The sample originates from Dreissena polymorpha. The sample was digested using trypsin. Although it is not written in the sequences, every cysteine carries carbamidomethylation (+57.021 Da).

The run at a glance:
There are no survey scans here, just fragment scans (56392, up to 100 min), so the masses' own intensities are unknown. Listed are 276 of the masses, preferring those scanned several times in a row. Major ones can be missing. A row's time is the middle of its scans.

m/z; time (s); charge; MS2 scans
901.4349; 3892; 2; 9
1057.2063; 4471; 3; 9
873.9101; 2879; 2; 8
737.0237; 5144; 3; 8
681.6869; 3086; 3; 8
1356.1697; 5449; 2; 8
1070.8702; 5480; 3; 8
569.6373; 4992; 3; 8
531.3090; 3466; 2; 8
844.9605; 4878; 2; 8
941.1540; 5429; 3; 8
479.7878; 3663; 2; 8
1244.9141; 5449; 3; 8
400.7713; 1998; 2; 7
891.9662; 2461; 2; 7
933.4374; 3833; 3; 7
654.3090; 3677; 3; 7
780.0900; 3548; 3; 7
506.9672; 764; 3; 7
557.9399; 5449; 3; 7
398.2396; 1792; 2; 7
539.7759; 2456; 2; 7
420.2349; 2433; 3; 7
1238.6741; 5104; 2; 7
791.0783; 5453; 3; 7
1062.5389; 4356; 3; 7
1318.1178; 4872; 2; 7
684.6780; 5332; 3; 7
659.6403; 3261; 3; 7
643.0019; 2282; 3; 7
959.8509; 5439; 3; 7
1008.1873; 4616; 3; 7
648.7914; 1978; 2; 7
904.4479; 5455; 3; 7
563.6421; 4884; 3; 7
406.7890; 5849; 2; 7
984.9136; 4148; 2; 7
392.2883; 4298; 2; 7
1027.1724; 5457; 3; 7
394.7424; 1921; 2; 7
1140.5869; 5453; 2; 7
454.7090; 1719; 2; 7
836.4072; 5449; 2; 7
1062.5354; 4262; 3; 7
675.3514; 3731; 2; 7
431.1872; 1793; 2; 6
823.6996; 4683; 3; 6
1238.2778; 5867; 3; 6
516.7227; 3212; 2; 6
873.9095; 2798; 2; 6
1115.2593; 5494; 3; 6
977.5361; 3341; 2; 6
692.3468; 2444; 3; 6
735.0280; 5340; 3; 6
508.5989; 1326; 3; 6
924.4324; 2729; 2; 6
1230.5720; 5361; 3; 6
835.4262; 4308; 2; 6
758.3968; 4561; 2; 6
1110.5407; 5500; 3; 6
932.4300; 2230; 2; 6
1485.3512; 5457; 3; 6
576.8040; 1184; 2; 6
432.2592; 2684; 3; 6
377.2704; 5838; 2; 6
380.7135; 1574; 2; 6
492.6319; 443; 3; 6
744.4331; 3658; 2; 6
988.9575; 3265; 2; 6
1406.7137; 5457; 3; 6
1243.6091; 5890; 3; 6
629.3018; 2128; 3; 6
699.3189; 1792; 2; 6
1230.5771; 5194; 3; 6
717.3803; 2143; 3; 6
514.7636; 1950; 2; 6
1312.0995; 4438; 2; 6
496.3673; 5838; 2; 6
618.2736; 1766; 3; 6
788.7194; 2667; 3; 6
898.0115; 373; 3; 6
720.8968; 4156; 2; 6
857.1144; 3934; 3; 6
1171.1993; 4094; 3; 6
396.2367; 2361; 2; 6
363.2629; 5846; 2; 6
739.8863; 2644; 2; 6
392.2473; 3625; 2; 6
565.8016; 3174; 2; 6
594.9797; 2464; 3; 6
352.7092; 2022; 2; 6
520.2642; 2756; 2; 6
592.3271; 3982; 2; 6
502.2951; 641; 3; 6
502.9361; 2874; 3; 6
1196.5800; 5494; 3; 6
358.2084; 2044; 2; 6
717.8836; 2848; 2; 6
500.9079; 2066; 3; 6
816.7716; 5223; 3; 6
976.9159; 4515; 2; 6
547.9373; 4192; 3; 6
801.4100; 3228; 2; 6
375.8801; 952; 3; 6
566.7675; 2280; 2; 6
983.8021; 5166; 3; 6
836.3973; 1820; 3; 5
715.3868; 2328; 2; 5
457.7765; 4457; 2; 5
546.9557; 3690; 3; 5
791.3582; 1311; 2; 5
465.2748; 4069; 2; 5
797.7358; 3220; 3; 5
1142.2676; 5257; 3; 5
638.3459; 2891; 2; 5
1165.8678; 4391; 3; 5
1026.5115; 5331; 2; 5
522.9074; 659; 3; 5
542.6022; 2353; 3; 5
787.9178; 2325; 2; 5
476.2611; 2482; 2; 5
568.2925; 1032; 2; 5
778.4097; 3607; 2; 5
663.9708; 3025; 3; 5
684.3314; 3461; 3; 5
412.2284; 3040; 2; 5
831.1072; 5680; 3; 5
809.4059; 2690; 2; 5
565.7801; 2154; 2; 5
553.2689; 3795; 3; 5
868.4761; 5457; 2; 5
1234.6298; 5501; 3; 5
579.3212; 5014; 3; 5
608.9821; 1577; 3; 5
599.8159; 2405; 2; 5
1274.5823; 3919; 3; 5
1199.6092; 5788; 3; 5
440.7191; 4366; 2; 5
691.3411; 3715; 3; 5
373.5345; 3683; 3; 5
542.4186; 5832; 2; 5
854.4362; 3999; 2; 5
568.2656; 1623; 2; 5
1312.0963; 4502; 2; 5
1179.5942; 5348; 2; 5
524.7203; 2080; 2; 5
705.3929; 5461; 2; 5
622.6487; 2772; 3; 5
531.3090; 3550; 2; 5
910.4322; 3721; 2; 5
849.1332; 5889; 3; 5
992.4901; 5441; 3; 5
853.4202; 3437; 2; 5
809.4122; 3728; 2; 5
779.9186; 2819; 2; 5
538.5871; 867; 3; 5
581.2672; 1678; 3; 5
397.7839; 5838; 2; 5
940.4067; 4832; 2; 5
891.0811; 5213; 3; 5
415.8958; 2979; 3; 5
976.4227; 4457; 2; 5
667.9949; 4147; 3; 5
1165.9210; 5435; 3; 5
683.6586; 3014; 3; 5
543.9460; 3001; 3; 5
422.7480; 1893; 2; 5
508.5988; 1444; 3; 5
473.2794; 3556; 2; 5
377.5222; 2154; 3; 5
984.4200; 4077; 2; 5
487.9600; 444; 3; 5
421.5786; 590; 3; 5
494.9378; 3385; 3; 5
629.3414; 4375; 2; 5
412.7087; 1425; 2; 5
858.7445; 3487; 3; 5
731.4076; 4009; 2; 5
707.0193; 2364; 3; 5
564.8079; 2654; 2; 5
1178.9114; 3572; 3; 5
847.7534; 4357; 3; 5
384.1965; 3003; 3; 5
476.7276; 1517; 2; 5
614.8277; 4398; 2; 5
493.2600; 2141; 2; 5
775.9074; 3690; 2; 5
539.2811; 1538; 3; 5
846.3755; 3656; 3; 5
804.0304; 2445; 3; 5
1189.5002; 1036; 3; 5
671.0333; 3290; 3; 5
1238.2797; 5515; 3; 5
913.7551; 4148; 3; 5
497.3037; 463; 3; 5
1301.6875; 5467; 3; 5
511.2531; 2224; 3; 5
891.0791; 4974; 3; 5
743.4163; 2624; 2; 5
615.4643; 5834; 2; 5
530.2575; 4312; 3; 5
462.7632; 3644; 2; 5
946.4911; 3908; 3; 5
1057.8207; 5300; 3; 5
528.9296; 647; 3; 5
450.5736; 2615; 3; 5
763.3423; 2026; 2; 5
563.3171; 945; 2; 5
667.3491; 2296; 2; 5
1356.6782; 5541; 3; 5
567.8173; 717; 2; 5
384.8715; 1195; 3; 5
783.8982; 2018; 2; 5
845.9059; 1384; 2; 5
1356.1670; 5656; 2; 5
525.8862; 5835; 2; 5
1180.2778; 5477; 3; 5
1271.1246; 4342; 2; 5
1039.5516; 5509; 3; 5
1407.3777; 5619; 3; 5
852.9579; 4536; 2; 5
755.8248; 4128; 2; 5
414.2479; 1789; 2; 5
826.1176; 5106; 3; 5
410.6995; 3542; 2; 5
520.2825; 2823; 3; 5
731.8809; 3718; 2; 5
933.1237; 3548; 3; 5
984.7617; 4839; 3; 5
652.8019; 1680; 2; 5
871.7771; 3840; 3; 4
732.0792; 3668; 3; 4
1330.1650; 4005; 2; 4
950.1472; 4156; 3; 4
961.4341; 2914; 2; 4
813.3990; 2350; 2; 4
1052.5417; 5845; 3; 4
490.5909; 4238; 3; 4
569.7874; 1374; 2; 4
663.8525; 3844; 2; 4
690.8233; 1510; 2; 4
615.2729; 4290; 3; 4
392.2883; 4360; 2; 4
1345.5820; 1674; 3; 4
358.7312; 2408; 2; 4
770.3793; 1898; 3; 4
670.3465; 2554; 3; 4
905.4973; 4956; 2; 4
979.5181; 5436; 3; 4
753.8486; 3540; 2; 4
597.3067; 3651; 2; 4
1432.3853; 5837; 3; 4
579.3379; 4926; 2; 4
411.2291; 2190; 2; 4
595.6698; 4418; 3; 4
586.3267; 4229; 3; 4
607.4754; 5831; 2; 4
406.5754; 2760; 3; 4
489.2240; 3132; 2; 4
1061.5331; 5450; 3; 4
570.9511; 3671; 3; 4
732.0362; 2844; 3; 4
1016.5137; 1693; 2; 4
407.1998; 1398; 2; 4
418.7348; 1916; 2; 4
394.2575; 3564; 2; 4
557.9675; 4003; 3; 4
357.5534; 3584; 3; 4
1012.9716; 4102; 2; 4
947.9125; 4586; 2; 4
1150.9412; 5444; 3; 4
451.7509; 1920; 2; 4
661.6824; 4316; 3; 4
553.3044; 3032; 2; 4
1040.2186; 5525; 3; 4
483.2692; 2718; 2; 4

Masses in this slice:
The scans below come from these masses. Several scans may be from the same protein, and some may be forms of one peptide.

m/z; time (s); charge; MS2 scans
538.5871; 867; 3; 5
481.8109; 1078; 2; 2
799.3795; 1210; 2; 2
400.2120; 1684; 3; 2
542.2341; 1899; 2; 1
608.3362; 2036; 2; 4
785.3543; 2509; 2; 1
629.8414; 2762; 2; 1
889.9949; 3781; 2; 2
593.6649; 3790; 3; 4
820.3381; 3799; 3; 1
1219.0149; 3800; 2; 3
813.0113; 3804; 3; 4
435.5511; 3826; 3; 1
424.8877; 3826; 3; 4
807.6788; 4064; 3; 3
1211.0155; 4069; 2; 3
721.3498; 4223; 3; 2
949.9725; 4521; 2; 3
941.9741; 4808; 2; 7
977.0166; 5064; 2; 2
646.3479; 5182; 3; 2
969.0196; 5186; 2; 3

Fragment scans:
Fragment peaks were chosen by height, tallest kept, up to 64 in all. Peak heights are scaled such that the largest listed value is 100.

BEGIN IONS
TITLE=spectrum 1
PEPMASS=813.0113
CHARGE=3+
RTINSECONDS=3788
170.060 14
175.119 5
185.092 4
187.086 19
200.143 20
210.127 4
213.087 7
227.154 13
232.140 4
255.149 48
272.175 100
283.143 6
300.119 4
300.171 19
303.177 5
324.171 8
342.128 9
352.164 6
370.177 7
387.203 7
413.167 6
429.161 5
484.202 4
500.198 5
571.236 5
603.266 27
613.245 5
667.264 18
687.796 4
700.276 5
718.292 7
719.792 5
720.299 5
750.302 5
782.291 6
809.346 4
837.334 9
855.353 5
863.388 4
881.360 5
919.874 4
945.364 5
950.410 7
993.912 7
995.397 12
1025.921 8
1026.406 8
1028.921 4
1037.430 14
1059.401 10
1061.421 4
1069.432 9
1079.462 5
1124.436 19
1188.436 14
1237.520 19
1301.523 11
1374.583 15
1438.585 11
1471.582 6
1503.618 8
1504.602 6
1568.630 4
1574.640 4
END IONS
Peptide: WISPDEAAEHLENYDGCM[Oxidation]AGR [99%]
From: phosphoenolpyruvate carboxykinase (GTP) (DPMN_174514, A0A9D4E6I1)
Explained peaks:
175.119	y1
232.140	y2
272.175	a2
300.119	SPD internal
300.171	b2
303.177	y3
342.128	PDE internal
387.203	b3
413.167	PDEA internal
429.161	SPDE internal
484.202	PDEAA internal
603.266	y6-CH4SO
613.245	PDEAAE internal
667.264	y6
687.796	y12-CH4SO++
718.292	y7-CH4SO
719.792	y12++
720.299	y12++ M+1
782.291	y7
855.353	y15++
881.360	y8-CH4SO
919.874	y16++
945.364	y8
993.912	y18-CH4SO++
995.397	y9-CH4SO
1025.921	y18++
1037.430	y19-CH4SO++
1059.401	y9
1069.432	y19++
1124.436	y10-CH4SO
1188.436	y10
1237.520	y11-CH4SO
1301.523	y11
1374.583	y12-CH4SO
1438.585	y12
1503.618	y13-CH4SO

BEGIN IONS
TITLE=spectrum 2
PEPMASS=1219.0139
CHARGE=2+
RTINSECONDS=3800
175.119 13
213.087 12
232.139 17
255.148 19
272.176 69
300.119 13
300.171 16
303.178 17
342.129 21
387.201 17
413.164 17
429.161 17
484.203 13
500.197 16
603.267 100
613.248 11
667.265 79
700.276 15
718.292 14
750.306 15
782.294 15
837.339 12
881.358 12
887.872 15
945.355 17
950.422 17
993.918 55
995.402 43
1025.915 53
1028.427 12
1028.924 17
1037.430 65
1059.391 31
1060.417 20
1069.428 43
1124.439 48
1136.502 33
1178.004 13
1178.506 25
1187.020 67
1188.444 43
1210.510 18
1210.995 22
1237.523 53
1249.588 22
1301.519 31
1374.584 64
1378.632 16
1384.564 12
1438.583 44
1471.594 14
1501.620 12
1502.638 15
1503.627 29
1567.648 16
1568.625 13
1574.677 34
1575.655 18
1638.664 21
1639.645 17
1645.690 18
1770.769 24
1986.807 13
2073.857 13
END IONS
The same neutral mass as scan 1, at another charge and at about the same time. The peaks in common include that scan's y7, y8, y9, y10, y11, y12, y18++ and y19++.
Peptide: WISPDEAAEHLENYDGCM[Oxidation]AGR [99%]
From: phosphoenolpyruvate carboxykinase (GTP) (DPMN_174514, A0A9D4E6I1)
Explained peaks:
175.119	y1
232.139	y2
272.176	a2
300.119	SPD internal
300.171	b2
303.178	y3
342.129	PDE internal
387.201	b3
413.164	PDEA internal
429.161	SPDE internal
484.203	PDEAA internal
603.267	y6-CH4SO
613.248	PDEAAE internal
667.265	y6
718.292	y7-CH4SO
782.294	y7
881.358	y8-CH4SO
945.355	y8
993.918	y18-CH4SO++
995.402	y9-CH4SO
1025.915	y18++
1037.430	y19-CH4SO++
1059.391	y9
1060.417	y19-H2O++
1069.428	y19++
1124.439	y10-CH4SO
1136.502	b10
1187.020	precursor-CH4SO++
1188.444	y10
1210.510	precursor-NH3++
1237.523	y11-CH4SO
1249.588	b11
1301.519	y11
1374.584	y12-CH4SO
1378.632	b12
1438.583	y12
1503.627	y13-CH4SO
1638.664	y14
1770.769	b15
2073.857	y19-CH4SO

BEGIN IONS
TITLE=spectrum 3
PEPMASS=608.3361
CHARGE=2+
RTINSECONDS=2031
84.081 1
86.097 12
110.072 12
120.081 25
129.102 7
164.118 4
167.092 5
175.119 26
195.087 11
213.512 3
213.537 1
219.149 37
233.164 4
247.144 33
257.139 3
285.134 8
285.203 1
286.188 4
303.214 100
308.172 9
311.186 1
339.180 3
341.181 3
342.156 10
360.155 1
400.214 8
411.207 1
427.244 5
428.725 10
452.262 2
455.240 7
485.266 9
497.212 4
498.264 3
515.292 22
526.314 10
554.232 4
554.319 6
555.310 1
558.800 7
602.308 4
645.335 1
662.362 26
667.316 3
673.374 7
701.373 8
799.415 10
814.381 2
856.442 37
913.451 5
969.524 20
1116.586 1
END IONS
Peptide: VFIGHFPDKR [99%]
From: phosphoenolpyruvate carboxykinase (GTP) (DPMN_174514, A0A9D4E6I1)
Explained peaks:
84.081	immonium K-NH3
86.097	immonium L/I
110.072	immonium H
120.081	immonium F
167.092	GH-CO internal
175.119	y1
195.087	GH internal
219.149	a2
247.144	b2
257.139	HF-CO internal
285.134	HF internal
285.203	y2-H2O
286.188	y2-NH3
303.214	y2
308.172	IGH internal
341.181	PDK internal
342.156	GHF internal
360.155	FPD internal
400.214	y6++
428.725	y7++
455.240	FIGH internal
485.266	y8++
497.212	HFPD internal
498.264	y4-NH3
515.292	y4
558.800	y9++
645.335	y5-NH3
662.362	y5
701.373	b6
799.415	y6
856.442	y7
913.451	b8
969.524	y8
1116.586	y9

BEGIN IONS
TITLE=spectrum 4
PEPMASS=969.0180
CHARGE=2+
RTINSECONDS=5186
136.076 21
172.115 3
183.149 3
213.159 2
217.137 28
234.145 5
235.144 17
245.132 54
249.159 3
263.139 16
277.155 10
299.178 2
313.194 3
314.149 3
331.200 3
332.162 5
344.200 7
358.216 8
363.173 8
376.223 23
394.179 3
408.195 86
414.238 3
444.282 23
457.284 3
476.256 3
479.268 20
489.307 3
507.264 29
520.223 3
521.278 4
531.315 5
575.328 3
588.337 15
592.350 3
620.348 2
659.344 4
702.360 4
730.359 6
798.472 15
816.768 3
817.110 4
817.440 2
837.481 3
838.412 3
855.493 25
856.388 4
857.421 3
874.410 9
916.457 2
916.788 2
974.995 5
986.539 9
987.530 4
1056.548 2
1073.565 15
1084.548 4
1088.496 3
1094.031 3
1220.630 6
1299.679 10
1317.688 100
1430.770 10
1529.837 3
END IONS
Peptide: MLYVIPFSMGPIGSPLSK [99%]
From: phosphoenolpyruvate carboxykinase (GTP) (DPMN_174514, A0A9D4E6I1)
Explained peaks:
136.076	immonium Y
213.159	VI internal
217.137	a2
234.145	y2
235.144	YV-CO internal
245.132	b2
249.159	LY-CO internal
263.139	YV internal
277.155	LY internal
314.149	PFS-H2O internal
332.162	PFS internal
376.223	LYV internal
408.195	b3
444.282	y4
457.284	VIPF internal
479.268	a4
489.307	LYVI internal
507.264	b4
520.223	PFSMG internal
531.315	y5
588.337	y6
592.350	a5
620.348	b5
659.344	y13++
798.472	y8
837.481	y9-H2O
855.493	y9
986.539	y10
1056.548	y11-NH3
1073.565	y11
1220.630	y12
1299.679	y13-H2O
1317.688	y13
1430.770	y14
1529.837	y15

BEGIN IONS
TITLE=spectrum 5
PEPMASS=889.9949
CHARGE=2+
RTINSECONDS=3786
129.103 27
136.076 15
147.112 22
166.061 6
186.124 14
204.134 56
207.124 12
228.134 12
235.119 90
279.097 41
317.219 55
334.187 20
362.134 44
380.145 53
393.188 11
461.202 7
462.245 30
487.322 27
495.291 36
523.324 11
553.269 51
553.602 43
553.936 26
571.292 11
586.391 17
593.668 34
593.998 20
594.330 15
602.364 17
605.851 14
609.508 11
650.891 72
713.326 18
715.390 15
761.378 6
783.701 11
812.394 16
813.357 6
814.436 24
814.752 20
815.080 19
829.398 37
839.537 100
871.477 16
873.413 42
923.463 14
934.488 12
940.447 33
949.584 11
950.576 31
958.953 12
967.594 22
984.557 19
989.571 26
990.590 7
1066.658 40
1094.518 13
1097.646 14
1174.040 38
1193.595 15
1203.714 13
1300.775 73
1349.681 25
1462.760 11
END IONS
Peptide: YDTVPHVQPGVVGILGK [99%]
From: phosphoenolpyruvate carboxykinase (GTP) (DPMN_174514, A0A9D4E6I1)
Explained peaks:
129.103	y1-H2O
136.076	immonium Y
147.112	y1
186.124	y2-H2O
204.134	y2
207.124	PH-CO internal
228.134	VQ internal
235.119	PH internal
279.097	b2
317.219	y3
334.187	VPH internal
362.134	b3-H2O
380.145	b3
461.202	b4-H2O
462.245	PHVQ internal
487.322	y5
523.324	PGVVGI internal
586.391	y6
602.364	y12++
650.891	y13++
713.326	b6
812.394	b7
839.537	y9
940.447	b8
950.576	y10-NH3
967.594	y10
1066.658	y11
1094.518	b10
1193.595	b11
1203.714	y12
1300.775	y13
1349.681	b13
1462.760	b14

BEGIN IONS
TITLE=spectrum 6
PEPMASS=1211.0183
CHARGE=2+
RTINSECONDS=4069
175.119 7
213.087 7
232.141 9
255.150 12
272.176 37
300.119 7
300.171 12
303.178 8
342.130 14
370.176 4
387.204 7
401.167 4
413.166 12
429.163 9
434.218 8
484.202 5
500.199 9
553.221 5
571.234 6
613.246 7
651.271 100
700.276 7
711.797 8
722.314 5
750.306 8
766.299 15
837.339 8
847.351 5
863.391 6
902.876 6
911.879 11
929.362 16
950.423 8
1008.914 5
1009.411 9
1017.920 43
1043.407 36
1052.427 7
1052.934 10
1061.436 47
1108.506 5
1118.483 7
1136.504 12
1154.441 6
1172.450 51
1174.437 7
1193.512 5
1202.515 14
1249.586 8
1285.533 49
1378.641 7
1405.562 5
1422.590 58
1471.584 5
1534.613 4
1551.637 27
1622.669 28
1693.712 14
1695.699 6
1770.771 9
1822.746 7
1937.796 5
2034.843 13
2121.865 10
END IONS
Compared with scan 1, the neutral mass is about 15.99 Da lighter. Recurring here: scan 1's b2, b3, y1, y2 and y3. Shifted by that mass: that scan's y6 to 651.271, y7 to 766.299, y8 to 929.362, y9 to 1043.407, y10 to 1172.450.
Peptide: WISPDEAAEHLENYDGCMAGR [99%]
From: phosphoenolpyruvate carboxykinase (GTP) (DPMN_174514, A0A9D4E6I1)
Explained peaks:
175.119	y1
213.087	PD internal
232.141	y2
272.176	a2
300.119	SPD internal
300.171	b2
303.178	y3
342.130	PDE internal
387.204	b3
401.167	EAAE internal
413.166	PDEA internal
429.163	SPDE internal
434.218	y4
484.202	PDEAA internal
613.246	PDEAAE internal
651.271	y6
711.797	y12++
766.299	y7
847.351	y15++
902.876	y16-H2O++
911.879	y16++
929.362	y8
1008.914	y18-H2O++
1009.411	y18-NH3++
1017.920	y18++
1043.407	y9
1052.427	y19-H2O++
1052.934	y19-H2O++ M+1
1061.436	y19++
1108.506	a10
1118.483	b10-H2O
1136.504	b10
1154.441	y10-H2O
1172.450	y10
1202.515	precursor-NH3++
1249.586	b11
1285.533	y11
1378.641	b12
1405.562	y12-NH3
1422.590	y12
1534.613	y13-NH3
1551.637	y13
1622.669	y14
1693.712	y15
1770.771	b15
1822.746	y16
1937.796	y17
2034.843	y18
2121.865	y19

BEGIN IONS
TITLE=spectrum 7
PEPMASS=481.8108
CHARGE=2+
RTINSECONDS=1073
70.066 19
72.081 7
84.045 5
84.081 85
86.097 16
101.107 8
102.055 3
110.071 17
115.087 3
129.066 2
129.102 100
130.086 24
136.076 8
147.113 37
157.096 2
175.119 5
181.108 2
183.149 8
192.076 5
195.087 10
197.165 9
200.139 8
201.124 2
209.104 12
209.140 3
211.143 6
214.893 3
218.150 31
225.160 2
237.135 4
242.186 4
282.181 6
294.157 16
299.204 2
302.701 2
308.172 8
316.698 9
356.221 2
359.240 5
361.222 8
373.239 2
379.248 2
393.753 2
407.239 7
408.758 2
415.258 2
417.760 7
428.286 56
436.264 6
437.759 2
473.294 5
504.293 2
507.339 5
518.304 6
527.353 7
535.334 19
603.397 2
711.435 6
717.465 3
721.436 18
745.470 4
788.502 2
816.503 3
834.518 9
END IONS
Peptide: KLGHVPIAK [99%]
From: phosphoenolpyruvate carboxykinase (GTP) (DPMN_174514, A0A9D4E6I1)
Explained peaks:
70.066	immonium P
72.081	immonium V
84.081	immonium K-NH3
86.097	immonium L/I
101.107	a1
110.071	immonium H
129.102	y1-H2O
130.086	y1-NH3
147.113	y1
183.149	PI-CO internal
195.087	GH internal
200.139	y2-H2O
201.124	y2-NH3
209.140	HV-CO internal
211.143	PI internal
218.150	y2
225.160	b2-NH3
237.135	HV internal
242.186	b2
282.181	b3-NH3
294.157	GHV internal
299.204	b3
308.172	LGH internal
316.698	b6++
361.222	y7++
373.239	b7++
407.239	LGHV internal
408.758	b8++
417.760	y8++
428.286	y4
436.264	b4
473.294	precursor-NH3++
507.339	a5
518.304	b5-NH3
527.353	y5
535.334	b5
721.436	y7
745.470	b7
816.503	b8
834.518	y8

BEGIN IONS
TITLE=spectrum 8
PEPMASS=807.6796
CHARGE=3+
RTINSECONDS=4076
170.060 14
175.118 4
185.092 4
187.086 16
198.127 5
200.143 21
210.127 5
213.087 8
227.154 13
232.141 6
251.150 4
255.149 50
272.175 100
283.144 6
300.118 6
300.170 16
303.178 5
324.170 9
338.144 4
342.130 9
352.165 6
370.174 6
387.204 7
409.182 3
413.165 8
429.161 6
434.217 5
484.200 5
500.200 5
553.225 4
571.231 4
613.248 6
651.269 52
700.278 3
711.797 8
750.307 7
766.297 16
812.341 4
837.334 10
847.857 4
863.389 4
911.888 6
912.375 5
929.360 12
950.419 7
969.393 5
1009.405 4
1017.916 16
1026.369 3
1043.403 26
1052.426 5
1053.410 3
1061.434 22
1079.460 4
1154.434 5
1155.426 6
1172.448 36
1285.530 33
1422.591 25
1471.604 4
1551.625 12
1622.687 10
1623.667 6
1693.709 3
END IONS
Same neutral mass as scan 6, in a different charge state and at about the same time. Recurring here: scan 6's y10, y11, y12, y12++, y13, y15, y18++ and y19++.
Peptide: WISPDEAAEHLENYDGCMAGR [99%]
From: phosphoenolpyruvate carboxykinase (GTP) (DPMN_174514, A0A9D4E6I1)
Explained peaks:
175.118	y1
185.092	SP internal
213.087	PD internal
232.141	y2
251.150	HL internal
272.175	a2
300.118	SPD internal
300.170	b2
303.178	y3
338.144	AEH internal
342.130	PDE internal
387.204	b3
409.182	AAEH internal
413.165	PDEA internal
429.161	SPDE internal
434.217	y4
484.200	PDEAA internal
613.248	PDEAAE internal
651.269	y6
711.797	y12++
766.297	y7
929.360	y8
969.393	y17++
1009.405	y18-NH3++
1017.916	y18++
1026.369	y9-NH3
1043.403	y9
1052.426	y19-H2O++
1061.434	y19++
1154.434	y10-H2O
1155.426	y10-NH3
1172.448	y10
1285.530	y11
1422.591	y12
1551.625	y13
1693.709	y15

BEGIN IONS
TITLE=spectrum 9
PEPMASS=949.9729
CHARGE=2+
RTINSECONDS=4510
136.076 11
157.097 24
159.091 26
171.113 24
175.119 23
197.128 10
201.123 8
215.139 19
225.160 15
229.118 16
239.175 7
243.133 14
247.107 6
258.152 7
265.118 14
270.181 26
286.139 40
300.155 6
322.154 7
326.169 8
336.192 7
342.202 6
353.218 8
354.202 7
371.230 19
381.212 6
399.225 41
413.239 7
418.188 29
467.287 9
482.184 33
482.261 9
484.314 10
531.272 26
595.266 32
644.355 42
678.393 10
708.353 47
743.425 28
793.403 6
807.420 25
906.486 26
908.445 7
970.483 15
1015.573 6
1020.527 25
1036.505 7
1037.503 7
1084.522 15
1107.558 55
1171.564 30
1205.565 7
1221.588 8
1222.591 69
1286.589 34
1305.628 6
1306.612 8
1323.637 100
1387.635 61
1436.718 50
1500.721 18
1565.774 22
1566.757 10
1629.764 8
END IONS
Peptide: IGVELTDSNYVLLCM[Oxidation]R [99%]
From: phosphoenolpyruvate carboxykinase (GTP) (DPMN_174514, A0A9D4E6I1)
Explained peaks:
136.076	immonium Y
171.113	b2
175.119	y1
270.181	b3
286.139	GVE internal
322.154	y2
342.202	VEL internal
371.230	a4
381.212	b4-H2O
399.225	b4
418.188	y3-CH4SO
482.184	y3
531.272	y4-CH4SO
595.266	y4
644.355	y5-CH4SO
708.353	y5
743.425	y6-CH4SO
807.420	y6
906.486	y7-CH4SO
970.483	y7
1020.527	y8-CH4SO
1084.522	y8
1107.558	y9-CH4SO
1171.564	y9
1222.591	y10-CH4SO
1286.589	y10
1323.637	y11-CH4SO
1387.635	y11
1436.718	y12-CH4SO
1500.721	y12
1565.774	y13-CH4SO
1629.764	y13

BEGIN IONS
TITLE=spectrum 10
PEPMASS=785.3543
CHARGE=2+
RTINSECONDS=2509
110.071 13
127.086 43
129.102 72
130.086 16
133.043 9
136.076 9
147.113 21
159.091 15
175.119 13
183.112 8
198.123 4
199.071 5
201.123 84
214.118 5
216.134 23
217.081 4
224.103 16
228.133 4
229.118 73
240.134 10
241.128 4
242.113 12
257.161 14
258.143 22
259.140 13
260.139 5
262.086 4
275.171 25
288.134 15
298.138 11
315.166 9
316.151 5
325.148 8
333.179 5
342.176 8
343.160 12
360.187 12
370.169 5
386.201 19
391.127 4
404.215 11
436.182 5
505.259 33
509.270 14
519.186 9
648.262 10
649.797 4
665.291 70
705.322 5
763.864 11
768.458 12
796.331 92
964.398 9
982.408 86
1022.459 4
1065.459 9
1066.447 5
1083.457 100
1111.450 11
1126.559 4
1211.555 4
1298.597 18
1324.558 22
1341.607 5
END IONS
Peptide: VESK[Carbamyl]TWMCTEQK [90%]
From: phosphoenolpyruvate carboxykinase (GTP) (DPMN_174514, A0A9D4E6I1)
Explained peaks:
129.102	y1-H2O
130.086	y1-NH3
133.043	immonium C(cam)
147.113	y1
159.091	immonium W
199.071	ES-H2O internal
201.123	a2
217.081	ES internal
229.118	b2
241.128	SK[Carbamyl]-H2O internal
257.161	y2-H2O
258.143	y2-NH3
259.140	SK[Carbamyl] internal
260.139	TW-CO internal
262.086	CT internal
275.171	y2
288.134	TW internal
298.138	b3-H2O
316.151	b3
342.176	SK[Carbamyl]T-H2O internal
360.187	SK[Carbamyl]T internal
386.201	y3-H2O
391.127	CTE internal
404.215	y3
505.259	y4
519.186	CTEQ internal
648.262	b10++
665.291	y5
796.331	y6
964.398	y7-H2O
982.408	y7
1065.459	b8
1066.447	y8-NH3
1083.457	y8
1324.558	y10-NH3
1341.607	y10

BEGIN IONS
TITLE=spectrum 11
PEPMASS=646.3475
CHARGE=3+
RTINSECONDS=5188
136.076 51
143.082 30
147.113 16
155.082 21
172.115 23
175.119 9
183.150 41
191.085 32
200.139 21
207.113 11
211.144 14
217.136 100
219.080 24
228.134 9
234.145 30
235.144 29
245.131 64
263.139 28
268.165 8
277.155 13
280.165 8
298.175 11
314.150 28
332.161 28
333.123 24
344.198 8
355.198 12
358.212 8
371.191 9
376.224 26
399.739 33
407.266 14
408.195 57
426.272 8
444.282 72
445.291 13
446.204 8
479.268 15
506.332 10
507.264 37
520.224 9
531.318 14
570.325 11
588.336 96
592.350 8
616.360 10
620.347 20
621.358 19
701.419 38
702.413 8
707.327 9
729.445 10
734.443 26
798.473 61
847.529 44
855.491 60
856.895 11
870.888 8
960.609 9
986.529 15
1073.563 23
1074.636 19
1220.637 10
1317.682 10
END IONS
The same neutral mass as scan 4, in a different charge state and at about the same time. The peaks in common include scan 4's y5, y6, y8, y9, y10, y11, y12 and y13.
Peptide: MLYVIPFSMGPIGSPLSK [99%]
From: phosphoenolpyruvate carboxykinase (GTP) (DPMN_174514, A0A9D4E6I1)
Explained peaks:
136.076	immonium Y
147.113	y1
155.082	GP internal
183.150	IP-CO internal
211.144	IP internal
217.136	a2
234.145	y2
235.144	YV-CO internal
245.131	b2
263.139	YV internal
268.165	GPI internal
277.155	LY internal
280.165	SPL-H2O internal
298.175	SPL internal
314.150	PFS-H2O internal
332.161	PFS internal
355.198	PIGS internal
358.212	IPF internal
376.224	LYV internal
399.739	y8++
408.195	b3
426.272	y4-H2O
444.282	y4
479.268	a4
507.264	b4
520.224	PFSMG internal
531.318	y5
570.325	y6-H2O
588.336	y6
592.350	a5
620.347	b5
701.419	y7
798.473	y8
855.491	y9
986.529	y10
1073.563	y11
1220.637	y12
1317.682	y13
Probable co-eluting peptide: SMNILIDVFLK (2+, m/z 646.87): b2 219.080, b3 333.123, y3 407.266, b4 446.204, y4 506.332, y5 621.358, y6 734.443, y7 847.529, y8 960.609

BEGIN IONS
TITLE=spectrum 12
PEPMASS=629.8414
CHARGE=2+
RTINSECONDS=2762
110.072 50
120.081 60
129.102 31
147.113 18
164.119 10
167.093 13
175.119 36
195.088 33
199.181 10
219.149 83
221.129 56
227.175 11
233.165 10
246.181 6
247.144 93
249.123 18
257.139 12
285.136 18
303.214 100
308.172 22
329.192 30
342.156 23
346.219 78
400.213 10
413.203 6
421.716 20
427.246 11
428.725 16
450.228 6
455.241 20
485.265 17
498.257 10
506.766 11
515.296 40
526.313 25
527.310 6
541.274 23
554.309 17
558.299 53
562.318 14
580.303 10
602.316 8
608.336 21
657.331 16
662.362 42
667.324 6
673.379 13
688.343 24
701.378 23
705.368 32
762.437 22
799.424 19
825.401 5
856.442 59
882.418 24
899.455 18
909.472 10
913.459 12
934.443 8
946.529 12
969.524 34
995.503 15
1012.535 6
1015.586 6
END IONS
Compared with scan 3, this peptide measures about 43.01 Da heavier. Recurring here: scan 3's b2, b6, b8 and y1. Shifted by that mass, divided by the ion's charge: scan 3's y2 to 346.219, y4 to 558.299, y5 to 705.368, y6++ to 421.716, y7 to 899.455.
Peptide: VFIGHFPDK[Carbamyl]R [90%]
From: phosphoenolpyruvate carboxykinase (GTP) (DPMN_174514, A0A9D4E6I1)
Explained peaks:
110.072	immonium H
120.081	immonium F
167.093	GH-CO internal
175.119	y1
195.088	GH internal
219.149	a2
247.144	b2
257.139	HF-CO internal
285.136	HF internal
308.172	IGH internal
329.192	y2-NH3
342.156	GHF internal
346.219	y2
413.203	y6-NH3++
421.716	y6++
450.228	y7++
455.241	FIGH internal
498.257	y8-NH3++
506.766	y8++
526.313	a5
541.274	y4-NH3
554.309	b5
558.299	y4
580.303	y9++
673.379	a6
688.343	y5-NH3
701.378	b6
705.368	y5
825.401	y6-NH3
882.418	y7-NH3
899.455	y7
913.459	b8
995.503	y8-NH3
1012.535	y8

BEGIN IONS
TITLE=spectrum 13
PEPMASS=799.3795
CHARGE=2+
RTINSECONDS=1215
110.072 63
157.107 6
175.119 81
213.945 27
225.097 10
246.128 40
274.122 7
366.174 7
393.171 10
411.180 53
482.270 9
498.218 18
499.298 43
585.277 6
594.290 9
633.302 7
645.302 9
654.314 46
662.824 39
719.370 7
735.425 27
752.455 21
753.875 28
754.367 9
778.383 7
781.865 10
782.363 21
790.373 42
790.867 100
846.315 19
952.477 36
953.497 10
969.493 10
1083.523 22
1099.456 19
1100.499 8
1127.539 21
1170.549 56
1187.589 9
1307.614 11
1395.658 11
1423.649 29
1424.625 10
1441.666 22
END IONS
Peptide: CLHSMGCPRPVQR [99%]
From: phosphoenolpyruvate carboxykinase (GTP) (DPMN_174514, A0A9D4E6I1)
Explained peaks:
110.072	immonium H
157.107	y1-H2O
175.119	y1
225.097	HS internal
246.128	a2
274.122	b2
393.171	b3-H2O
411.180	b3
482.270	y4-NH3
498.218	b4
499.298	y4
585.277	y10-H2O++
594.290	y10++
654.314	y11-NH3++
662.824	y11++
719.370	y12++
735.425	y6-NH3
752.455	y6
790.373	precursor-H2O++
790.867	precursor-NH3++
846.315	b7
952.477	y8-NH3
969.493	y8
1083.523	y9-NH3
1099.456	b9
1170.549	y10-NH3
1187.589	y10
1307.614	y11-NH3
1423.649	b12

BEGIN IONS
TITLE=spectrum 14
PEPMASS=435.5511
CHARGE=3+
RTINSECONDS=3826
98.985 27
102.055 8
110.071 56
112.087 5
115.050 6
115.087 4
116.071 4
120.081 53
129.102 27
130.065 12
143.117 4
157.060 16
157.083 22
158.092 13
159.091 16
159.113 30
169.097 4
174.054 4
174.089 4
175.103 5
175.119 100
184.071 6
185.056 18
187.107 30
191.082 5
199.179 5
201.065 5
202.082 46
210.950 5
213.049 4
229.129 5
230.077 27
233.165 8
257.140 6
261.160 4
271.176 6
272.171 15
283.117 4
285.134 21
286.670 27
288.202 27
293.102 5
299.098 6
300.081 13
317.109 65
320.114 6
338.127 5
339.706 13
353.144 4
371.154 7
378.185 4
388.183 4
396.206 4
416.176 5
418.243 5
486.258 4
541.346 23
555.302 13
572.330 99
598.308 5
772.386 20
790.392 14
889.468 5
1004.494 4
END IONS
Peptide: VSNDVW[Dioxidation]HFLR [90%]
From: phosphoenolpyruvate carboxykinase (GTP) (DPMN_174514, A0A9D4E6I1)
Explained peaks:
110.071	immonium H
112.087	immonium R-NH3
120.081	immonium F
158.092	y1-NH3
159.091	immonium W
159.113	a2
169.097	b2-H2O
174.089	SN-CO internal
175.119	y1
184.071	SN-H2O internal
187.107	b2
202.082	SN internal
230.077	ND internal
233.165	FL-CO internal
257.140	HF-CO internal
261.160	FL internal
271.176	y2-NH3
285.134	HF internal
286.670	y4++
288.202	y2
299.098	SND-H2O internal
317.109	SND internal
388.183	a4
416.176	b4
418.243	y3-NH3
555.302	y4-NH3
572.330	y4
790.392	y5
889.468	y6
1004.494	y7

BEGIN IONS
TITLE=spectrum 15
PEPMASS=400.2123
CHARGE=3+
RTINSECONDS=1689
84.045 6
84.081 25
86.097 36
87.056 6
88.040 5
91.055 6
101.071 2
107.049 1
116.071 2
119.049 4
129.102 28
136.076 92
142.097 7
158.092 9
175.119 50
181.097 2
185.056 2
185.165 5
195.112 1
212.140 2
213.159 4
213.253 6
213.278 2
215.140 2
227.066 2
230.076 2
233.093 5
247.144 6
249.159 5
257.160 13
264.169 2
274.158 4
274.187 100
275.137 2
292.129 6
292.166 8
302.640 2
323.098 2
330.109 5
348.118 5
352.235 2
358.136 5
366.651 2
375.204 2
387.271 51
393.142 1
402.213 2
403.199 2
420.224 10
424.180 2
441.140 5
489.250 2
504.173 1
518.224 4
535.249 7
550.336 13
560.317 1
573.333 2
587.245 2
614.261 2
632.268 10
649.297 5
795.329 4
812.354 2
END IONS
Peptide: KYQDNYIVR [99%]
From: phosphoenolpyruvate carboxykinase (GTP) (DPMN_174514, A0A9D4E6I1)
Explained peaks:
84.045	immonium Q-NH3
84.081	immonium K-NH3
86.097	immonium L/I
87.056	immonium N
88.040	immonium D
101.071	immonium Q
136.076	immonium Y
158.092	y1-NH3
175.119	y1
185.165	IV-CO internal
213.159	IV internal
230.076	DN internal
257.160	y2-NH3
264.169	a2
274.158	b2-H2O
274.187	y2
275.137	b2-NH3
292.129	YQ internal
292.166	b2
358.136	QDN internal
387.271	y3
393.142	DNY internal
402.213	b3-H2O
403.199	b3-NH3
420.224	b3
518.224	b4-NH3
535.249	b4
550.336	y4
632.268	b5-NH3
649.297	b5
795.329	b6-NH3
812.354	b6

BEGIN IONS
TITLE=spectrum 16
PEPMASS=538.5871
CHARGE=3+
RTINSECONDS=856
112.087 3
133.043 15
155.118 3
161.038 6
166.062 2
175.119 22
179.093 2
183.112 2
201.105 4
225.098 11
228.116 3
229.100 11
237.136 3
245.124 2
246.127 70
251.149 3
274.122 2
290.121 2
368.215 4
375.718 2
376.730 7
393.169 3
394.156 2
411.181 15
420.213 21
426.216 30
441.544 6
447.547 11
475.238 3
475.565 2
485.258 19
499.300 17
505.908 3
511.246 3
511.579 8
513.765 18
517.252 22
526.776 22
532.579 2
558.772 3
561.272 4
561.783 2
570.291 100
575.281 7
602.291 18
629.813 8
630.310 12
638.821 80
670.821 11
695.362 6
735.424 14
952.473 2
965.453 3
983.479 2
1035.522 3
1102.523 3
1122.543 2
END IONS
Against scan 13, this peptide measures about 16.00 Da heavier. The peaks in common include that scan's b2, b3, y1 and y4. Moved by the same mass, divided by the ion's charge: that scan's y10++ to 602.291, y11++ to 670.821.
Peptide: CLHSM[Oxidation]GCPRPVQR [99%]
From: phosphoenolpyruvate carboxykinase (GTP) (DPMN_174514, A0A9D4E6I1)
Explained peaks:
112.087	immonium R-NH3
133.043	a1
175.119	y1
246.127	a2
274.122	b2
368.215	y6-NH3++
376.730	y6++
393.169	b3-H2O
411.181	b3
447.547	y11+++
485.258	y8++
499.300	y4
511.246	CPRP internal
517.252	precursor-CH4SO+++
526.776	y9-CH4SO++
532.579	precursor-H2O+++
558.772	y9++
570.291	y10-CH4SO++
602.291	y10++
638.821	y11-CH4SO++
670.821	y11++
735.424	y6-NH3
952.473	y8-NH3

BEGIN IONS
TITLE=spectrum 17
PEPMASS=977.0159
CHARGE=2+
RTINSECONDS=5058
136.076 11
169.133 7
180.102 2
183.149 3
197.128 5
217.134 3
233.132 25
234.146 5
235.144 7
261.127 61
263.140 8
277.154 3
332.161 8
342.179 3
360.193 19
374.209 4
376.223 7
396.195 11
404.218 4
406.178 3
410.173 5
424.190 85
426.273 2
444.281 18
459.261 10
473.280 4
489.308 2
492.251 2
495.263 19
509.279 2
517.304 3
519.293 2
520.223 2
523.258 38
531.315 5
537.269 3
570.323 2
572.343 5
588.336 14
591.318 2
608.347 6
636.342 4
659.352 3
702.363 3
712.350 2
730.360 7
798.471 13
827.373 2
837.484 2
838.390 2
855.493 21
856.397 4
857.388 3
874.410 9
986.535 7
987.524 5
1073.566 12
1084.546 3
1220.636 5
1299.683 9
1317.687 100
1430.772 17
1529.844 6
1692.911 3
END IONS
Compared with scan 4, this peptide measures about 16.00 Da heavier. Shared peaks include that scan's y9, y10, y11, y12, y13, y13++, y14 and y15. Moved by the same mass: scan 4's b2 to 261.127, b3 to 424.190, b4 to 523.258, b5 to 636.342.
Peptide: M[Oxidation]LYVIPFSMGPIGSPLSK [99%]
From: phosphoenolpyruvate carboxykinase (GTP) (DPMN_174514, A0A9D4E6I1)
Explained peaks:
136.076	immonium Y
197.128	b2-CH4SO
233.132	a2
234.146	y2
235.144	YV-CO internal
261.127	b2
263.140	YV internal
277.154	LY internal
332.161	PFS internal
360.193	b3-CH4SO
376.223	LYV internal
396.195	a3
406.178	b3-H2O
424.190	b3
426.273	y4-H2O
444.281	y4
459.261	b4-CH4SO
489.308	LYVI internal
495.263	a4
520.223	PFSMG internal
523.258	b4
531.315	y5
570.323	y6-H2O
572.343	b5-CH4SO
588.336	y6
608.347	a5
636.342	b5
659.352	y13++
798.471	y8
837.484	y9-H2O
855.493	y9
986.535	y10
1073.566	y11
1220.636	y12
1299.683	y13-H2O
1317.687	y13
1430.772	y14
1529.844	y15
1692.911	y16

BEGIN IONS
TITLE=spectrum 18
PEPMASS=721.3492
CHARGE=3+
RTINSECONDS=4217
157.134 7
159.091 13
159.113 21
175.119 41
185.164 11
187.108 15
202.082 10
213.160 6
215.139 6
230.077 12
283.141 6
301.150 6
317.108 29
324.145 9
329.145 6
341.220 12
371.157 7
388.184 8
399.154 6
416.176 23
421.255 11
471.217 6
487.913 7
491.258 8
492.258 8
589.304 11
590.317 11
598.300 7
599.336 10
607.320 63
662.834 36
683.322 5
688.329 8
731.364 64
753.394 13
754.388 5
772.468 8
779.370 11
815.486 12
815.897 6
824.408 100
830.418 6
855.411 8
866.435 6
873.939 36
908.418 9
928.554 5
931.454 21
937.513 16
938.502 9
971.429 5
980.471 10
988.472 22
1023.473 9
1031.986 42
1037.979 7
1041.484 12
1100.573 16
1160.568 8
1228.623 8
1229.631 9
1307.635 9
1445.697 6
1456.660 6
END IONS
Relative to scan 14, this peptide measures about 857.39 Da heavier. Recurring here: that scan's b2, b4 and y1.
Peptide: VSNDVWHFLREGDGEFVR [99%]
From: phosphoenolpyruvate carboxykinase (GTP) (DPMN_174514, A0A9D4E6I1)
Explained peaks:
159.091	immonium W
159.113	a2
175.119	y1
187.108	b2
202.082	SN internal
230.077	ND internal
283.141	b3-H2O
301.150	b3
317.108	SND internal
324.145	WH internal
329.145	NDV internal
388.184	a4
399.154	b4-NH3
416.176	b4
421.255	y3
471.217	WHF internal
589.304	y10++
607.320	y5
662.834	y11++
683.322	b6-H2O
688.329	y17+++
731.364	y12++
779.370	y7
815.897	y13-NH3++
824.408	y13++
873.939	y14++
908.418	y8
931.454	y15++
988.472	y16++
1023.473	y17-NH3++
1031.986	y17++
1160.568	y10-NH3
1307.635	y11-NH3
Probable co-eluting peptide: VIQYLAYVAASSR (2+, m/z 720.90): b2 213.160, b3 341.220, y5 491.258, y9 937.513, y10 1100.573

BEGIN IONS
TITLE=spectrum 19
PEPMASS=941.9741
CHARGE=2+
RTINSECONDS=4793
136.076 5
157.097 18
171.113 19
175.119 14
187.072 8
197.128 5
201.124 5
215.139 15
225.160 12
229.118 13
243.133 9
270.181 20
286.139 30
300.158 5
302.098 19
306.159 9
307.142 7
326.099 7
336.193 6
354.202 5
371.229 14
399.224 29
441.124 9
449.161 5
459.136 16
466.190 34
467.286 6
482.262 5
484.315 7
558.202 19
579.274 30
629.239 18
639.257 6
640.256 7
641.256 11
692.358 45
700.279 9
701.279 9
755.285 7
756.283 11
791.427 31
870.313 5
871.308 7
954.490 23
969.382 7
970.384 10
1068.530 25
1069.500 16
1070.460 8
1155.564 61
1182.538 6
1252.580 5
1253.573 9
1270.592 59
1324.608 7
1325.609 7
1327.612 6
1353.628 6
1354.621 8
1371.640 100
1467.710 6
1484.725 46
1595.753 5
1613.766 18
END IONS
Relative to scan 9, the neutral mass is about 16.00 Da lighter. The peaks in common include that scan's b2, b3, b4 and y1. Shifted by that mass: scan 9's y2 to 306.159, y3 to 466.190, y4 to 579.274, y5 to 692.358, y6 to 791.427.
Peptide: IGVELTDSNYVLLCMR [99%]
From: phosphoenolpyruvate carboxykinase (GTP) (DPMN_174514, A0A9D4E6I1)
Explained peaks:
136.076	immonium Y
157.097	GV internal
171.113	b2
175.119	y1
197.128	LT-H2O internal
201.124	VE-CO internal
215.139	LT internal
229.118	VE internal
243.133	EL internal
270.181	b3
286.139	GVE internal
306.159	y2
371.229	a4
399.224	b4
449.161	y3-NH3
466.190	y3
579.274	y4
692.358	y5
791.427	y6
954.490	y7
1068.530	y8
1155.564	y9
1252.580	y10-H2O
1253.573	y10-NH3
1270.592	y10
1353.628	y11-H2O
1354.621	y11-NH3
1371.640	y11
1484.725	y12
1595.753	y13-H2O
1613.766	y13

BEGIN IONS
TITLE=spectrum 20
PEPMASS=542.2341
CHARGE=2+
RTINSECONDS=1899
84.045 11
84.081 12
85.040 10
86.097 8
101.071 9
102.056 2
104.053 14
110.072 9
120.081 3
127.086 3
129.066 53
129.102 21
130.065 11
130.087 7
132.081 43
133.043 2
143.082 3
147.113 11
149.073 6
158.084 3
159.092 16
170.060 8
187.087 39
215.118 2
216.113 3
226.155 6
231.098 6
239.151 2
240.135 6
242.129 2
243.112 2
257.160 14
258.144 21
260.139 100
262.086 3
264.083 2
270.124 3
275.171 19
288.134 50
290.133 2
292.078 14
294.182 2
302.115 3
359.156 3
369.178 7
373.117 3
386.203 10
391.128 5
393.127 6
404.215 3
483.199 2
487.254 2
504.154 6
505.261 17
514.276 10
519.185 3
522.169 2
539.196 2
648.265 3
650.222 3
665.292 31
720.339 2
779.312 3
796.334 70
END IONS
Compared with scan 10, the neutral mass is about 486.24 Da lighter. Shared peaks include that scan's y1, y2, y3, y4, y5 and y6.
Peptide: TWMCTEQK [99%]
From: phosphoenolpyruvate carboxykinase (GTP) (DPMN_174514, A0A9D4E6I1)
Explained peaks:
84.045	immonium E-H2O
84.081	immonium K-NH3
101.071	immonium Q
102.056	immonium E
104.053	immonium M
129.102	y1-H2O
130.087	y1-NH3
133.043	immonium C(cam)
147.113	y1
159.092	immonium W
231.098	TE internal
257.160	y2-H2O
258.144	y2-NH3
260.139	a2
262.086	CT internal
264.083	MC-CO internal
270.124	b2-H2O
275.171	y2
288.134	b2
292.078	MC internal
359.156	TEQ internal
373.117	CTE-H2O internal
386.203	y3-H2O
391.128	CTE internal
393.127	MCT internal
404.215	y3
483.199	y7-NH3++
487.254	y4-H2O
505.261	y4
519.185	CTEQ internal
522.169	MCTE internal
648.265	y5-NH3
665.292	y5
779.312	y6-NH3
796.334	y6

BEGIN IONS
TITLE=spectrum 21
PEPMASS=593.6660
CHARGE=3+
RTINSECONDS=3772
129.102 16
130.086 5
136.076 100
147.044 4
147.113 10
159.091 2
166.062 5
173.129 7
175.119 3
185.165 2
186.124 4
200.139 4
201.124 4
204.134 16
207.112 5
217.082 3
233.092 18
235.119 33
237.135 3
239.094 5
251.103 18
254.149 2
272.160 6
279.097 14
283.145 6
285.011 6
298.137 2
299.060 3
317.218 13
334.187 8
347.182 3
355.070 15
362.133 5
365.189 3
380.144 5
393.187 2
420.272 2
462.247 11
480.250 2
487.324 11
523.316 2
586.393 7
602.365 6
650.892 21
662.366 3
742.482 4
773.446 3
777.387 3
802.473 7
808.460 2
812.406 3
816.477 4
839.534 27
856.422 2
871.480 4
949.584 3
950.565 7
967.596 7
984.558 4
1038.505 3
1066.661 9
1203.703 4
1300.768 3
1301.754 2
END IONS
The same neutral mass as scan 5, in a different charge state and at about the same time. Shared peaks include that scan's y5, y6, y9, y10, y11, y12++, y13 and y13++.
Peptide: YDTVPHVQPGVVGILGK [99%]
From: phosphoenolpyruvate carboxykinase (GTP) (DPMN_174514, A0A9D4E6I1)
Explained peaks:
129.102	y1-H2O
130.086	y1-NH3
136.076	immonium Y
147.113	y1
173.129	TV-CO internal
186.124	y2-H2O
201.124	TV internal
204.134	y2
217.082	DT internal
235.119	PH internal
237.135	HV internal
251.103	a2
254.149	PGV internal
279.097	b2
317.218	y3
334.187	VPH internal
362.133	b3-H2O
380.144	b3
420.272	y9++
462.247	PHVQ internal
487.324	y5
586.393	y6
602.365	y12++
650.892	y13++
742.482	y8
808.460	y16++
839.534	y9
950.565	y10-NH3
967.596	y10
1066.661	y11
1300.768	y13

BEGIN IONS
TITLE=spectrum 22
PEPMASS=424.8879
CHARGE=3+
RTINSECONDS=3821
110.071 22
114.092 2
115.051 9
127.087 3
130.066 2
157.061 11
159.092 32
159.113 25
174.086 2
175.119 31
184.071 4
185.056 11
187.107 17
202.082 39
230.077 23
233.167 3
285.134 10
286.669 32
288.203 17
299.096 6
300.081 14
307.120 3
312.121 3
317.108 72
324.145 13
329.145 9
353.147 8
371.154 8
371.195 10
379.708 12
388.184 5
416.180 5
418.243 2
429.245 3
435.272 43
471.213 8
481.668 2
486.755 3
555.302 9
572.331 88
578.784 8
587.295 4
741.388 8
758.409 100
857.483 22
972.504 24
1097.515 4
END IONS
Relative to scan 14, the neutral mass is about 31.99 Da lighter. Shared peaks include scan 14's b2, b4, y1, y2, y4 and y4++. Moved by the same mass: scan 14's y5 to 758.409, y6 to 857.483, y7 to 972.504.
Peptide: VSNDVWHFLR [99%]
From: phosphoenolpyruvate carboxykinase (GTP) (DPMN_174514, A0A9D4E6I1)
Explained peaks:
110.071	immonium H
159.092	immonium W
159.113	a2
174.086	SN-CO internal
175.119	y1
184.071	SN-H2O internal
187.107	b2
202.082	SN internal
230.077	ND internal
285.134	HF internal
286.669	y4++
288.203	y2
317.108	SND internal
324.145	WH internal
329.145	NDV internal
371.195	y5-NH3++
379.708	y5++
388.184	a4
416.180	b4
418.243	y3-NH3
429.245	y6++
435.272	y3
471.213	WHF internal
486.755	y7++
555.302	y4-NH3
572.331	y4
578.784	y9-NH3++
587.295	y9++
741.388	y5-NH3
758.409	y5
857.483	y6
972.504	y7

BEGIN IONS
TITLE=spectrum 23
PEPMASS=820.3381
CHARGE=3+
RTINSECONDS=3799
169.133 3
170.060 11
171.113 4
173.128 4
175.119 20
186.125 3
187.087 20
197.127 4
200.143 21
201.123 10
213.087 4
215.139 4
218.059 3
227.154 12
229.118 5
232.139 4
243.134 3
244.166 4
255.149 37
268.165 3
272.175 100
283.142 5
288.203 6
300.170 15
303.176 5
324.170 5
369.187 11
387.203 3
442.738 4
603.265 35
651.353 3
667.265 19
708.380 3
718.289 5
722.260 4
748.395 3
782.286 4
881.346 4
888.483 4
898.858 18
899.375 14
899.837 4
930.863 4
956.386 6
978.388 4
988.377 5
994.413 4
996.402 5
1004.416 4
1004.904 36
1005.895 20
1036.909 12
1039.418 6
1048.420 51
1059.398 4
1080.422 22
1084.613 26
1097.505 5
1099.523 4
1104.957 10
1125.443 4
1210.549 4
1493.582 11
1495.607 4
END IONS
Compared with scan 2, this peptide measures about 21.98 Da heavier. Shared peaks include that scan's b2, b3, y1, y2, y3, y6, y7 and y9. Moved by the same mass, divided by the ion's charge: that scan's y18++ to 1036.909, y19++ to 1080.422.
Peptide: WISPDEAAEHLENYDGCM[Oxidation]AGR with a sodium ion in place of a proton (+21.982 Da) (unlocalised) [90%]
From: phosphoenolpyruvate carboxykinase (GTP) (DPMN_174514, A0A9D4E6I1)
Explained peaks:
175.119	y1
232.139	y2
272.175	a2
300.170	b2
303.176	y3
369.187	b3-H2O
387.203	b3
603.265	y6-CH4SO
667.265	y6
718.289	y7-CH4SO
782.286	y7
930.863	y16++
988.377	y17++
996.402	b17-H2O++
1004.904	y18-CH4SO++
1036.909	y18++
1048.420	y19-CH4SO++
1059.398	y9
1080.422	y19++

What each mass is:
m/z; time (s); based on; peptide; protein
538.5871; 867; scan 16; CLHSM[Oxidation]GCPRPVQR; phosphoenolpyruvate carboxykinase (GTP) (A0A9D4E6I1)
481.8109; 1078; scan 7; KLGHVPIAK; phosphoenolpyruvate carboxykinase (GTP) (A0A9D4E6I1)
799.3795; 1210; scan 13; CLHSMGCPRPVQR; phosphoenolpyruvate carboxykinase (GTP) (A0A9D4E6I1)
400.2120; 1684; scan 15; KYQDNYIVR; phosphoenolpyruvate carboxykinase (GTP) (A0A9D4E6I1)
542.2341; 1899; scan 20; TWMCTEQK; phosphoenolpyruvate carboxykinase (GTP) (A0A9D4E6I1)
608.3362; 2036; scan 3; VFIGHFPDKR; phosphoenolpyruvate carboxykinase (GTP) (A0A9D4E6I1)
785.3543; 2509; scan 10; VESK[Carbamyl]TWMCTEQK; phosphoenolpyruvate carboxykinase (GTP) (A0A9D4E6I1)
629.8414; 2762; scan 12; VFIGHFPDK[Carbamyl]R; phosphoenolpyruvate carboxykinase (GTP) (A0A9D4E6I1)
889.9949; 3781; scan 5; YDTVPHVQPGVVGILGK; phosphoenolpyruvate carboxykinase (GTP) (A0A9D4E6I1)
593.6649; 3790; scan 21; YDTVPHVQPGVVGILGK; phosphoenolpyruvate carboxykinase (GTP) (A0A9D4E6I1)
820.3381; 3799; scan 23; WISPDEAAEHLENYDGCM[Oxidation]AGR + a sodium ion in place of a proton (+21.982 Da) (site open); phosphoenolpyruvate carboxykinase (GTP) (A0A9D4E6I1)
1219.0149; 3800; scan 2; WISPDEAAEHLENYDGCM[Oxidation]AGR; phosphoenolpyruvate carboxykinase (GTP) (A0A9D4E6I1)
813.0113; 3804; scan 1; WISPDEAAEHLENYDGCM[Oxidation]AGR; phosphoenolpyruvate carboxykinase (GTP) (A0A9D4E6I1)
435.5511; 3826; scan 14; VSNDVW[Dioxidation]HFLR; phosphoenolpyruvate carboxykinase (GTP) (A0A9D4E6I1)
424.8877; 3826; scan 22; VSNDVWHFLR; phosphoenolpyruvate carboxykinase (GTP) (A0A9D4E6I1)
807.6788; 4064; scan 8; WISPDEAAEHLENYDGCMAGR; phosphoenolpyruvate carboxykinase (GTP) (A0A9D4E6I1)
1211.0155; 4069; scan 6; WISPDEAAEHLENYDGCMAGR; phosphoenolpyruvate carboxykinase (GTP) (A0A9D4E6I1)
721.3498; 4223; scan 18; VSNDVWHFLREGDGEFVR; phosphoenolpyruvate carboxykinase (GTP) (A0A9D4E6I1)
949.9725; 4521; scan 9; IGVELTDSNYVLLCM[Oxidation]R; phosphoenolpyruvate carboxykinase (GTP) (A0A9D4E6I1)
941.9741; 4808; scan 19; IGVELTDSNYVLLCMR; phosphoenolpyruvate carboxykinase (GTP) (A0A9D4E6I1)
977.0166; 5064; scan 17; M[Oxidation]LYVIPFSMGPIGSPLSK; phosphoenolpyruvate carboxykinase (GTP) (A0A9D4E6I1)
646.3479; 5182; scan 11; MLYVIPFSMGPIGSPLSK; phosphoenolpyruvate carboxykinase (GTP) (A0A9D4E6I1)
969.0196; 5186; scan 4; MLYVIPFSMGPIGSPLSK; phosphoenolpyruvate carboxykinase (GTP) (A0A9D4E6I1)

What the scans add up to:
- Scans 1, 2, 3, 4, 5, 6, 7, 8, 9, 10, 11, 12, 13, 14, 15, 16, 17, 18, 19, 20, 21, 22 and 23: 12 peptides of phosphoenolpyruvate carboxykinase (GTP) (DPMN_174514, A0A9D4E6I1). These scans cover residues 27-35, 89-97, 106-189, 194-224 and 237-246 of its 650 residues.